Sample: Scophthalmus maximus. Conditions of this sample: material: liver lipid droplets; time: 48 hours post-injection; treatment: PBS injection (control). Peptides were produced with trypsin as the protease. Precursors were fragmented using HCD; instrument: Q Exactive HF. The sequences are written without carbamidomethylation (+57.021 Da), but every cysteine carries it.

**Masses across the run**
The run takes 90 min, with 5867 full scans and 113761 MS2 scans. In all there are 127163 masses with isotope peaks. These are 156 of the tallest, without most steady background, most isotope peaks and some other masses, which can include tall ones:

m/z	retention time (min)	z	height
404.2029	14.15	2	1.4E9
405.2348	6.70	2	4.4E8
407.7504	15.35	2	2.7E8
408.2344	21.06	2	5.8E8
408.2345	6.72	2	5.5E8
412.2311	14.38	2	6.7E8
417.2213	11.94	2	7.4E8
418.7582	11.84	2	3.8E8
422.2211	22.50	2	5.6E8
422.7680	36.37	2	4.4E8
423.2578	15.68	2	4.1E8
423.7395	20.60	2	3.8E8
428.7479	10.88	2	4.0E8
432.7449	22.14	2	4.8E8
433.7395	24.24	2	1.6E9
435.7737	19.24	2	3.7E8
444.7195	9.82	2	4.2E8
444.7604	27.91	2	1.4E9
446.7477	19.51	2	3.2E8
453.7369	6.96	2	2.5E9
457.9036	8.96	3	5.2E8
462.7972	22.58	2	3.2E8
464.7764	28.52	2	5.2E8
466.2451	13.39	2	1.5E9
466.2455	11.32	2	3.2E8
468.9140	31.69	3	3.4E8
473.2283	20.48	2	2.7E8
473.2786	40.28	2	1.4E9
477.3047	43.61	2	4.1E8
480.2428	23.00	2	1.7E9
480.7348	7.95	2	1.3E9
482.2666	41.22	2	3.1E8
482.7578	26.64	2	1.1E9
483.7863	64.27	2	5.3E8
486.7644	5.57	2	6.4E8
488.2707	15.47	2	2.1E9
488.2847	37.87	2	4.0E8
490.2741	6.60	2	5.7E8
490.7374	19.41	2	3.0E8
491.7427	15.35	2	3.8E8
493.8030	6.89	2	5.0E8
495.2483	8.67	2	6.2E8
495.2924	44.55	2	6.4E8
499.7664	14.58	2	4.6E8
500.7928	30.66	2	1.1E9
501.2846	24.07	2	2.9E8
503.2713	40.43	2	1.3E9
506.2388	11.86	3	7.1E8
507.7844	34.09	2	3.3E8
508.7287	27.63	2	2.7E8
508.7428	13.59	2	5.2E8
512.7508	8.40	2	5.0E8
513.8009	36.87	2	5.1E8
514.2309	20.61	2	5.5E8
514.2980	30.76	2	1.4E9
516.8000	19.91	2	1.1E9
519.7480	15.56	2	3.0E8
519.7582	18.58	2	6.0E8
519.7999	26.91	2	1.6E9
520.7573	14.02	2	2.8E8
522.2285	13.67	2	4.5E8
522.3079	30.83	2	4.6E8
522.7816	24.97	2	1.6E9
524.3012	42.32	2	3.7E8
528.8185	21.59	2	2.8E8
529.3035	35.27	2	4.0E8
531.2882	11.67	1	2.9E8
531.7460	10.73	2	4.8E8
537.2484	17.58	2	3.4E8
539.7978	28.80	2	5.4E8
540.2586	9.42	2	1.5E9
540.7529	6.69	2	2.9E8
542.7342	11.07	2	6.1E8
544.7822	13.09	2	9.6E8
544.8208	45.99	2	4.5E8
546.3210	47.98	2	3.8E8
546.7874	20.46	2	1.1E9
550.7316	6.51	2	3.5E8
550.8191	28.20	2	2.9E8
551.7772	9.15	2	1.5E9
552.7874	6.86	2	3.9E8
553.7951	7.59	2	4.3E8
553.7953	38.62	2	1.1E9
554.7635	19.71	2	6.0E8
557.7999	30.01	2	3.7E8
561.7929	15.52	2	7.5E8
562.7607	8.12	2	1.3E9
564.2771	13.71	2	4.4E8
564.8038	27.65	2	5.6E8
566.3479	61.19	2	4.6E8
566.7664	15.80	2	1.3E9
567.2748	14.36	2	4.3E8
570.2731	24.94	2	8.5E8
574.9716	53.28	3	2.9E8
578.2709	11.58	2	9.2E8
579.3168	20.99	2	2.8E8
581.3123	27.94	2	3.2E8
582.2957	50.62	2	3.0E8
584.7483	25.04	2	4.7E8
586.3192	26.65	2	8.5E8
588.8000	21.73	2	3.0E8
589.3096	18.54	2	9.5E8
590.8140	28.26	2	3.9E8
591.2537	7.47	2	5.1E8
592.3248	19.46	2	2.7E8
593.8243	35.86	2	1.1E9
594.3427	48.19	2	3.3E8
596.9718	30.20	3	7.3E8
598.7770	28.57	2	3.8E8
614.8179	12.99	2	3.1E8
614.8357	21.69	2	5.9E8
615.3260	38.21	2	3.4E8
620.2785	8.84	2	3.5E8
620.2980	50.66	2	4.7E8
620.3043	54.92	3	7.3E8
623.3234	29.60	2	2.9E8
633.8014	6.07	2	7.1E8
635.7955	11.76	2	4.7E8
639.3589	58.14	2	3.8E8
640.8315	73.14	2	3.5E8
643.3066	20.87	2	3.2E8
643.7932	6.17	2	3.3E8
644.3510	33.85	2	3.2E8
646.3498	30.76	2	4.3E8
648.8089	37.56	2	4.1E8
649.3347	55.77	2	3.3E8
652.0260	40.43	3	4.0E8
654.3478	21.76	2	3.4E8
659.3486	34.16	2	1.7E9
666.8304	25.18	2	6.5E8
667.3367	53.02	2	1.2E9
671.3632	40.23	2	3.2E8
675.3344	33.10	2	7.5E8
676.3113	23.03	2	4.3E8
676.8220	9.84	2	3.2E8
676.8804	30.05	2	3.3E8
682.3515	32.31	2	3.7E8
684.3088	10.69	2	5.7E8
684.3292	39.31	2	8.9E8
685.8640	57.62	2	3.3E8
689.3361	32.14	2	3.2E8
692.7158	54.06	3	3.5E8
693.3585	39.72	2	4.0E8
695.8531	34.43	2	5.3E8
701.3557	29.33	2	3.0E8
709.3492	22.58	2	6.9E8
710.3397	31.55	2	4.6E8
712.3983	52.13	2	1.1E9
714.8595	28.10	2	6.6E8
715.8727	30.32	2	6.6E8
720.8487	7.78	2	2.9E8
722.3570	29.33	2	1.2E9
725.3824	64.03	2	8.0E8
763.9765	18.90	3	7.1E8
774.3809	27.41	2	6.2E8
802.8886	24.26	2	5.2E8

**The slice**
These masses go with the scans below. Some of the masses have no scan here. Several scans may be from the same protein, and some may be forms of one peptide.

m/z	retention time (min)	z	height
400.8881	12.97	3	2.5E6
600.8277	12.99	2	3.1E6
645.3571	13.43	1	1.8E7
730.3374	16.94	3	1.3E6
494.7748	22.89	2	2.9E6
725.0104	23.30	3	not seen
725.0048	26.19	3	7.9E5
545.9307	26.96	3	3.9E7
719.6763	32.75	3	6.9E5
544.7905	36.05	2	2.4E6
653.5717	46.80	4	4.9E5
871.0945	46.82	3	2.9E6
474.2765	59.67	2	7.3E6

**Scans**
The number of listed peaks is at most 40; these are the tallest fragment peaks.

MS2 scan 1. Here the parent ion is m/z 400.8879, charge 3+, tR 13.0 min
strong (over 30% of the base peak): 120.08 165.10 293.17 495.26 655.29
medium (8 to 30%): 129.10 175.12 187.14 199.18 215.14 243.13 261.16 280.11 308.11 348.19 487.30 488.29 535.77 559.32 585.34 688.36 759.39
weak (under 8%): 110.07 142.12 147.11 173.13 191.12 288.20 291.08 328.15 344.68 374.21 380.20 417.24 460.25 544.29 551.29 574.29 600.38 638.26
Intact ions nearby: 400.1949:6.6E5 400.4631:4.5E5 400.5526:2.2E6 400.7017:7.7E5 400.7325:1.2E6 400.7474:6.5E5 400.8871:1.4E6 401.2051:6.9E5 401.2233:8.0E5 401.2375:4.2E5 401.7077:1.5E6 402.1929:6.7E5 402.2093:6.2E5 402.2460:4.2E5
Matches:
1) LNTLAHYNVR (confidence 0.60)
2) INTLAHYNVR (confidence 0.30)
The I/L forms fit the peaks equally well.
Source protein: Putative plexin-B2-like (SMAX5B_019274, A0A2U9B3F2)
Fragment annotation (top candidate): immonium H = 110.07 | y1 = 175.12 | y5++ = 344.68 | y6++ = 380.20 | y9-NH3++ = 535.77 | y9++ = 544.29 | y4 = 551.29 | y5 = 688.36 | y6 = 759.39

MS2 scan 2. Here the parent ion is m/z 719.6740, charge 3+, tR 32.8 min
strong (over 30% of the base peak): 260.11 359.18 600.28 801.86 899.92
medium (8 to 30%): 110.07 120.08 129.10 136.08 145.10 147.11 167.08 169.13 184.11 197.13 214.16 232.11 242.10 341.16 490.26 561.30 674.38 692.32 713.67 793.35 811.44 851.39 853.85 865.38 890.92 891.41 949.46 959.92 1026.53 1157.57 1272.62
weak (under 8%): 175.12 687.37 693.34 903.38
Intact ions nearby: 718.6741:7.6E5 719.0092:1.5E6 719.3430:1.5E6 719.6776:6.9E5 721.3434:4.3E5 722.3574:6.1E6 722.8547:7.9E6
Matches:
1) QMVPVSDQDMNTHLAEVSR (confidence 0.99)
Source protein: Putative plexin-B2-like (SMAX5B_019274, A0A2U9B3F2)
Fragment annotation: immonium H = 110.07 | internal VP-CO = 169.13 | y1 = 175.12 | internal VP = 197.13 | a2 = 232.11 | b2-H2O = 242.10 | b2 = 260.11 | b3-H2O = 341.16 | b3 = 359.18 | y4 = 490.26 | y5 = 561.30 | y16+++ = 600.28 | y6 = 674.38 | y12-NH3++ = 692.32 | prec-H2O+++ = 713.67 | y14-NH3++ = 793.35 | y14++ = 801.86 | y7 = 811.44 | y15++ = 851.39 | y16-H2O++ = 890.92 | y16-NH3++ = 891.41 | y16++ = 899.92 | y17++ = 949.46 | y9 = 1026.53 | y10 = 1157.57

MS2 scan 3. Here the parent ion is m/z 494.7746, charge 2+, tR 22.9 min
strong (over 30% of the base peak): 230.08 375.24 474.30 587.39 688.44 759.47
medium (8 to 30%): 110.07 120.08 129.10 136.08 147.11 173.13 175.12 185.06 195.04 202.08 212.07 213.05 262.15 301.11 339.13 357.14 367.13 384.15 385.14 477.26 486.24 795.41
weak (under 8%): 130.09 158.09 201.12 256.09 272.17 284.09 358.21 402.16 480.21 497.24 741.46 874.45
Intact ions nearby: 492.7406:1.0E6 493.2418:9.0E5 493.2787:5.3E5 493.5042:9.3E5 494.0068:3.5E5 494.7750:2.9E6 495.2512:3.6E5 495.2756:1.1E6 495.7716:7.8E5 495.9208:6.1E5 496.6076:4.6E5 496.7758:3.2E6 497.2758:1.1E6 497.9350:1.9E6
Matches:
1) DNATLVLSR (confidence 0.99)
Source protein: Putative plexin-B2-like (SMAX5B_019274, A0A2U9B3F2)
Fragment annotation: y1-NH3 = 158.09 | internal LS-CO = 173.13 | y1 = 175.12 | internal LS = 201.12 | a2 = 202.08 | b2-H2O = 212.07 | b2-NH3 = 213.05 | b2 = 230.08 | y2 = 262.15 | b3-NH3 = 284.09 | b3 = 301.11 | y3-NH3 = 358.21 | y3 = 375.24 | b4-H2O = 384.15 | b4-NH3 = 385.14 | b4 = 402.16 | y4 = 474.30 | b5-H2O = 497.24 | y5 = 587.39 | y6 = 688.44 | y7-H2O = 741.46 | y7 = 759.47

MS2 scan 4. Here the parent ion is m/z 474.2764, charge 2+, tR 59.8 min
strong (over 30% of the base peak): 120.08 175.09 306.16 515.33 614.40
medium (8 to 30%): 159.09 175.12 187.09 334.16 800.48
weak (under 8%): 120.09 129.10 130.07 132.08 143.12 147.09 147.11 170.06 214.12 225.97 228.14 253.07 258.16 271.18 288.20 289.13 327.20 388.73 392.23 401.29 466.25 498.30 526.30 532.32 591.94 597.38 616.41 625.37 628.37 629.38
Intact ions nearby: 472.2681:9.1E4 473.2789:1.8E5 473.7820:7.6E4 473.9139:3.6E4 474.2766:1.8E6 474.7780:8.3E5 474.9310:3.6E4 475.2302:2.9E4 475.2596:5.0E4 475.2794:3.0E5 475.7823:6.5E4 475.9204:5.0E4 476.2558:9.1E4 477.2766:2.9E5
Matches:
1) FWVNILR (confidence 0.99)
Source protein: Putative plexin-B2-like (SMAX5B_019274, A0A2U9B3F2)
Fragment annotation: immonium F = 120.08 | immonium W = 159.09 | y1 = 175.12 | internal VN = 214.12 | internal NI = 228.14 | y2-NH3 = 271.18 | y2 = 288.20 | a2 = 306.16 | internal VNI = 327.20 | b2 = 334.16 | y6-NH3++ = 392.23 | y3 = 401.29 | y4-NH3 = 498.30 | y4 = 515.33 | y5-NH3 = 597.38 | y5 = 614.40 | y6 = 800.48

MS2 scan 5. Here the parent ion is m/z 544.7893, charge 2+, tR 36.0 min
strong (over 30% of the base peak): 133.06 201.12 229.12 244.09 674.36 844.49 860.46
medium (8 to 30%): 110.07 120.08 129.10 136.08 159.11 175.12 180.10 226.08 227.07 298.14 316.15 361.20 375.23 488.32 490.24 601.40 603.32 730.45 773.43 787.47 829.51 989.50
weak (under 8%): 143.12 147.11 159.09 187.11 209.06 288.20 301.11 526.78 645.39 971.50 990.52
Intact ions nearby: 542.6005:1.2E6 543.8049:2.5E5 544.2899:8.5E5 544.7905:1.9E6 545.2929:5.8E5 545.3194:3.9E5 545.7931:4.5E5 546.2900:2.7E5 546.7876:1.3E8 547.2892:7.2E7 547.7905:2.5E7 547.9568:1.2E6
Matches:
1) VESVALEWR (confidence 0.99)
Source protein: Putative plexin-B2-like (SMAX5B_019274, A0A2U9B3F2)
Fragment annotation: immonium W = 159.09 | internal SV-CO = 159.11 | y1 = 175.12 | internal SV = 187.11 | a2 = 201.12 | b2 = 229.12 | b3-H2O = 298.14 | b3 = 316.15 | y2 = 361.20 | y3 = 490.24 | y4 = 603.32 | y5 = 674.36 | y6 = 773.43 | y7 = 860.46 | y8-H2O = 971.50 | y8 = 989.50

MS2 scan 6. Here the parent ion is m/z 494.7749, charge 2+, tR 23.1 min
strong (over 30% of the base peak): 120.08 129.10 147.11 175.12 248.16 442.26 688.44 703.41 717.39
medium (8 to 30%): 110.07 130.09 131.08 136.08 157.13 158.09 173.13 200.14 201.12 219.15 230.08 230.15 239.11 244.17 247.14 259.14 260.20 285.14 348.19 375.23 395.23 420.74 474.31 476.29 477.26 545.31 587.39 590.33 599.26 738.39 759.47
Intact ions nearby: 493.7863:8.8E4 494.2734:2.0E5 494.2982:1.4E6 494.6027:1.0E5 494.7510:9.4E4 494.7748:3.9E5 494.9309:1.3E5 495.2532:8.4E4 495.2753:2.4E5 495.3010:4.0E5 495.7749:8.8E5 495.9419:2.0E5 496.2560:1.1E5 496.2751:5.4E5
Same precursor as scan 3 and at about the same time. The peaks in common include scan 3's b2, y1, y3, y4, y5, y6 and y7.
Matches:
1) DNATLVLSR (confidence 0.99)
Source protein: Putative plexin-B2-like (SMAX5B_019274, A0A2U9B3F2)
Fragment annotation: y1-NH3 = 158.09 | y1 = 175.12 | b2 = 230.08 | y3 = 375.23 | y4 = 474.31 | y5 = 587.39 | y6 = 688.44 | y7 = 759.47

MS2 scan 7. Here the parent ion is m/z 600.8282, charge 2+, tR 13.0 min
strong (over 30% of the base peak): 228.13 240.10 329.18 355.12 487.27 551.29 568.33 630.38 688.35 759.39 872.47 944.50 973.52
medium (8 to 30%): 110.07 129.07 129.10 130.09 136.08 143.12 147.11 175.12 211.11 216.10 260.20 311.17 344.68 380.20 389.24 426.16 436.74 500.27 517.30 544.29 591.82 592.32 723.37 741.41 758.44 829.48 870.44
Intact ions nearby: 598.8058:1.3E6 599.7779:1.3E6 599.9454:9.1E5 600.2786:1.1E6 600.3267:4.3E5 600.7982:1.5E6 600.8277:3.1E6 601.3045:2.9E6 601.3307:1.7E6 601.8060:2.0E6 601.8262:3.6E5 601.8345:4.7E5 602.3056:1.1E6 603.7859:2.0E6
Matches:
1) LNTLAHYNVR (confidence 0.65)
2) INTLAHYNVR (confidence 0.30)
The I/L forms fit the peaks equally well.
Source protein: Putative plexin-B2-like (SMAX5B_019274, A0A2U9B3F2)
Fragment annotation (top candidate): immonium H = 110.07 | immonium Y = 136.08 | y1 = 175.12 | b2-NH3 = 211.11 | internal NT = 216.10 | b2 = 228.13 | b3-H2O = 311.17 | b3 = 329.18 | y5++ = 344.68 | y6++ = 380.20 | y7++ = 436.74 | y8++ = 487.27 | y9++ = 544.29 | y4 = 551.29 | prec-H2O++ = 591.82 | prec-NH3++ = 592.32 | y5 = 688.35 | y6 = 759.39 | y7 = 872.47 | y8 = 973.52
Probable second peptide in the scan: EQDAQIQELK [z=2] - y1 = 147.11 | y2 = 260.20 | y3 = 389.24 | y4 = 517.30 | y5 = 630.38 | y6 = 758.44 | y7 = 829.48 | y8 = 944.50

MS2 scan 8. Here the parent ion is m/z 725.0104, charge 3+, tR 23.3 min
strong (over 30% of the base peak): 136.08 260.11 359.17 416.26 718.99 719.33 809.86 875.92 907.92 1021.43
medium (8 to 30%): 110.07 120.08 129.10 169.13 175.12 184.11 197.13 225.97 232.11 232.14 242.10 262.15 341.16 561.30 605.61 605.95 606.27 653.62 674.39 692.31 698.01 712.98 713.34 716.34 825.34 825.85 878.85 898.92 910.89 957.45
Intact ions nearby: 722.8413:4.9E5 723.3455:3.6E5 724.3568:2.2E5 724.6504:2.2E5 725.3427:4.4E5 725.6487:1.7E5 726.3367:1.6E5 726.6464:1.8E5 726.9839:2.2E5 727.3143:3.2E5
Compared with scan 2, the neutral mass is about 16.01 Da heavier. The peaks in common include that scan's b2, b3, y1, y5 and y6. Shifted by that mass, divided by the ion's charge: scan 2's y14++ to 809.86, y16++ to 907.92, y16+++ to 605.61, y17++ to 957.45.
Matches:
1) QMVPVSDQDM(+15.99)NTHLAEVSR (confidence 0.90)
Source protein: Putative plexin-B2-like (SMAX5B_019274, A0A2U9B3F2)
Fragment annotation: immonium H = 110.07 | internal VP-CO = 169.13 | y1 = 175.12 | internal VP = 197.13 | a2 = 232.11 | b2-H2O = 242.10 | b2 = 260.11 | y2 = 262.15 | b3-H2O = 341.16 | b3 = 359.17 | y5 = 561.30 | y16+++ = 605.61 | y16+++ 13C = 605.95 | y6 = 674.39 | prec-NH3+++ = 719.33 | y14++ = 809.86 | y16-CH4SO++ = 875.92 | y16-H2O++ = 898.92 | y16++ = 907.92 | y17++ = 957.45

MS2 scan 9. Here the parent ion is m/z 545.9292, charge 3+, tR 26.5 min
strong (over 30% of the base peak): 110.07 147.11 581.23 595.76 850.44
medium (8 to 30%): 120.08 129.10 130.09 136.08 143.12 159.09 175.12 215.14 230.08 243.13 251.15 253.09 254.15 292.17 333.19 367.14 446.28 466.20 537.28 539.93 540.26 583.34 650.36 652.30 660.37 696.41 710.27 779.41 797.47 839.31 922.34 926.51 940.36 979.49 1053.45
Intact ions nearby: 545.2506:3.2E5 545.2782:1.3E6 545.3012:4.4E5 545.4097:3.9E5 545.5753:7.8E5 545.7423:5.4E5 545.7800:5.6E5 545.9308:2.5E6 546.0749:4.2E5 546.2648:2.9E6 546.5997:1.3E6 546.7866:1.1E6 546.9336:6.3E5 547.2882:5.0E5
Matches:
1) HDNVDEETLHIWK (confidence 0.99)
Source protein: Putative plexin-B2-like (SMAX5B_019274, A0A2U9B3F2)
Fragment annotation: immonium H = 110.07 | y1-H2O = 129.10 | y1-NH3 = 130.09 | y1 = 147.11 | immonium W = 159.09 | internal TL = 215.14 | internal DN = 230.08 | internal LH = 251.15 | b2 = 253.09 | y4++ = 292.17 | y2 = 333.19 | b3 = 367.14 | y3 = 446.28 | b4 = 466.20 | prec-H2O+++ = 539.93 | prec-H2O+++ 13C = 540.26 | b5 = 581.23 | y4 = 583.34 | b10++ = 595.76 | b11++ = 652.30 | b6 = 710.27 | y6 = 797.47 | b7 = 839.31 | y7 = 926.51 | b8 = 940.36 | b9 = 1053.45
Probable second peptide in the scan: LEAEIAQYR [z=2] - y1 = 175.12 | b2 = 243.13 | y4 = 537.28 | y5 = 650.36 | y6 = 779.41 | y7 = 850.44 | y8 = 979.49

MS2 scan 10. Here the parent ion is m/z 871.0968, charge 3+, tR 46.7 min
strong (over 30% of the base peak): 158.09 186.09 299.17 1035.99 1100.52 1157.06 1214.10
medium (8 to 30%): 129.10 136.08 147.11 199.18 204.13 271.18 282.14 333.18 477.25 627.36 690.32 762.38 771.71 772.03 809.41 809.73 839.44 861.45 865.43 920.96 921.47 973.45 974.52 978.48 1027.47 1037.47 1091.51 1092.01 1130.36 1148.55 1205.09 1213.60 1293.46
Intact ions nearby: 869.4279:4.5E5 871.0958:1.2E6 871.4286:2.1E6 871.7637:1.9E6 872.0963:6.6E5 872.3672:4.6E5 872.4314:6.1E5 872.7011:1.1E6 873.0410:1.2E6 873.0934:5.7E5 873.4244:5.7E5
Matches:
1) NALLEDDNTFHLVRPADELDEGK (confidence 0.99)
Source protein: Putative plexin-B2-like (SMAX5B_019274, A0A2U9B3F2)
Fragment annotation: y1-H2O = 129.10 | y1 = 147.11 | a2 = 158.09 | b2 = 186.09 | y2 = 204.13 | a3 = 271.18 | b3-NH3 = 282.14 | b3 = 299.17 | y3 = 333.18 | y6 = 690.32 | y16++ = 920.96 | y16++ 13C = 921.47 | y9 = 973.45 | y17++ = 978.48 | y18-NH3++ = 1027.47 | y18++ = 1035.99 | y19-H2O++ = 1091.51 | y19-NH3++ = 1092.01 | y19++ = 1100.52 | y20-NH3++ = 1148.55 | y20++ = 1157.06 | y21-NH3++ = 1205.09 | y21++ = 1213.60 | y21++ 13C = 1214.10

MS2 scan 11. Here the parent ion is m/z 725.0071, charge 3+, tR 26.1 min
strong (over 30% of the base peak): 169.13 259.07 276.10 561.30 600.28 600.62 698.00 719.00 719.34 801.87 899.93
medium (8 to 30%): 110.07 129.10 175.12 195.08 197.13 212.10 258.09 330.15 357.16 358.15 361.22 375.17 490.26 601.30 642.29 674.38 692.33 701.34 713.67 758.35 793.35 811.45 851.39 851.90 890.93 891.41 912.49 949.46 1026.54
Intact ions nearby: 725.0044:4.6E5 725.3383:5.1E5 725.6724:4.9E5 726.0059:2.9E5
The same precursor as scan 8, but 3 min later. A modification may sit on another residue here, which would move the fragments between the two sites. Recurring here: that scan's y1, y5 and y6.
Matches:
1) QM(+15.99)VPVSDQDMNTHLAEVSR (confidence 0.99)
Source protein: Putative plexin-B2-like (SMAX5B_019274, A0A2U9B3F2)
Fragment annotation: immonium H = 110.07 | internal VP-CO = 169.13 | y1 = 175.12 | internal VP = 197.13 | b2-CH4SO = 212.10 | b2-H2O = 258.09 | b2-NH3 = 259.07 | b2 = 276.10 | b3-H2O = 357.16 | b3-NH3 = 358.15 | y3 = 361.22 | b3 = 375.17 | y4 = 490.26 | y5 = 561.30 | y16+++ = 600.28 | y16+++ 13C = 600.62 | y6 = 674.38 | y12-NH3++ = 692.33 | prec-H2O+++ = 719.00 | prec-NH3+++ = 719.34 | y13++ = 758.35 | y14-NH3++ = 793.35 | y14++ = 801.87 | y7 = 811.45 | y15++ = 851.39 | y16-H2O++ = 890.93 | y16-NH3++ = 891.41 | y16++ = 899.93 | y8 = 912.49 | y17++ = 949.46 | y9 = 1026.54

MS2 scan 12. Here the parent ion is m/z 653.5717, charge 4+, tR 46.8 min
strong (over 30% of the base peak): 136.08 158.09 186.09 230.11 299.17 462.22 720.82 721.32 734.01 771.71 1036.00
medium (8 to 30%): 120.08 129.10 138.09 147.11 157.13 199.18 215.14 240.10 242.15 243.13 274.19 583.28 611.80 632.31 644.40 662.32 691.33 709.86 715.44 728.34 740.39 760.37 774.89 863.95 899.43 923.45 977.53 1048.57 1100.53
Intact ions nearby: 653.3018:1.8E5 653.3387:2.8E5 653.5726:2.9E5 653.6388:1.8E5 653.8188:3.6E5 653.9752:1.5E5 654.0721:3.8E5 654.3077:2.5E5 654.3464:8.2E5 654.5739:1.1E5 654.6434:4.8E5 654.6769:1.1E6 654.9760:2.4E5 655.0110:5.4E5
Same neutral mass as scan 10, in a different charge state and at about the same time. The peaks in common include that scan's b2, b3, y1, y18++ and y19++.
Matches:
1) NALLEDDNTFHLVRPADELDEGK (confidence 0.90)
Source protein: Putative plexin-B2-like (SMAX5B_019274, A0A2U9B3F2)
Fragment annotation: immonium F = 120.08 | y1-H2O = 129.10 | y1 = 147.11 | a2 = 158.09 | b2 = 186.09 | b3 = 299.17 | y19+++ = 734.01 | b20+++ = 760.37 | y20+++ = 771.71 | y15++ = 863.95 | y18++ = 1036.00 | y19++ = 1100.53
Probable second peptide in the scan: EQADFAIEALAK [z=2] - y6 = 644.40 | y7 = 715.44 | y9 = 977.53 | y10 = 1048.57

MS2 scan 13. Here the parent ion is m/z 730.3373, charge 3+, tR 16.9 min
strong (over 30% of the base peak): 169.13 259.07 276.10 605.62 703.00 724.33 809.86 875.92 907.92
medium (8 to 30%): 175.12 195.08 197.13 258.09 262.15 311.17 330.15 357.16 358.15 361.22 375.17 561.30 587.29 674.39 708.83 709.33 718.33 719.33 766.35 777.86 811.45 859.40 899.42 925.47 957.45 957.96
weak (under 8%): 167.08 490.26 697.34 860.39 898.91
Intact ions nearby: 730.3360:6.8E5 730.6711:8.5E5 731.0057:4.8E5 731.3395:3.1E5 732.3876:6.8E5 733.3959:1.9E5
Relative to scan 8, the neutral mass is about 15.98 Da heavier. The peaks in common include that scan's y1, y2, y5, y6, y14++, y16++, y16+++ and y17++.
Matches:
1) QM(+15.99)VPVSDQDM(+15.99)NTHLAEVSR (confidence 0.99)
Source protein: Putative plexin-B2-like (SMAX5B_019274, A0A2U9B3F2)
Fragment annotation: internal VP-CO = 169.13 | y1 = 175.12 | internal VP = 197.13 | b2-H2O = 258.09 | b2-NH3 = 259.07 | y2 = 262.15 | b2 = 276.10 | b3-CH4SO = 311.17 | b3-H2O = 357.16 | b3-NH3 = 358.15 | y3 = 361.22 | b3 = 375.17 | y4 = 490.26 | y5 = 561.30 | y10++ = 587.29 | y16+++ = 605.62 | y6 = 674.39 | y12++ = 708.83 | prec-H2O+++ = 724.33 | y13++ = 766.35 | y14-CH4SO++ = 777.86 | y14++ = 809.86 | y7 = 811.45 | y15++ = 859.40 | y16-CH4SO++ = 875.92 | y16-H2O++ = 898.91 | y16-NH3++ = 899.42 | y16++ = 907.92 | y17++ = 957.45 | y17++ 13C = 957.96

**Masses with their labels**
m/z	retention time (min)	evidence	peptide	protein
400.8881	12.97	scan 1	LNTLAHYNVR (I or L uncertain)	Putative plexin-B2-like (A0A2U9B3F2)
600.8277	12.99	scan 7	LNTLAHYNVR (I or L uncertain)	Putative plexin-B2-like (A0A2U9B3F2)
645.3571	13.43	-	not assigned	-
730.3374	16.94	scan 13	QM(+15.99)VPVSDQDM(+15.99)NTHLAEVSR	Putative plexin-B2-like (A0A2U9B3F2)
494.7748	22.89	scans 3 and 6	DNATLVLSR	Putative plexin-B2-like (A0A2U9B3F2)
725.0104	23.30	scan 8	QMVPVSDQDM(+15.99)NTHLAEVSR	Putative plexin-B2-like (A0A2U9B3F2)
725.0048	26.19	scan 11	QM(+15.99)VPVSDQDMNTHLAEVSR	Putative plexin-B2-like (A0A2U9B3F2)
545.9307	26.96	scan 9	HDNVDEETLHIWK	Putative plexin-B2-like (A0A2U9B3F2)
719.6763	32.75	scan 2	QMVPVSDQDMNTHLAEVSR	Putative plexin-B2-like (A0A2U9B3F2)
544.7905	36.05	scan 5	VESVALEWR	Putative plexin-B2-like (A0A2U9B3F2)
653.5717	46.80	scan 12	NALLEDDNTFHLVRPADELDEGK	Putative plexin-B2-like (A0A2U9B3F2)
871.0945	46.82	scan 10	NALLEDDNTFHLVRPADELDEGK	Putative plexin-B2-like (A0A2U9B3F2)
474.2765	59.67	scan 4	FWVNILR	Putative plexin-B2-like (A0A2U9B3F2)

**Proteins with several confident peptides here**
- Scans 1, 2, 3, 4, 5, 6, 7, 8, 9, 10, 11, 12 and 13: 7 peptides of Putative plexin-B2-like (SMAX5B_019274, A0A2U9B3F2). These scans cover residues 1555-1563, 1587-1605, 1623-1645, 1711-1723, 1731-1737 and 1804-1822 of its 1881 residues.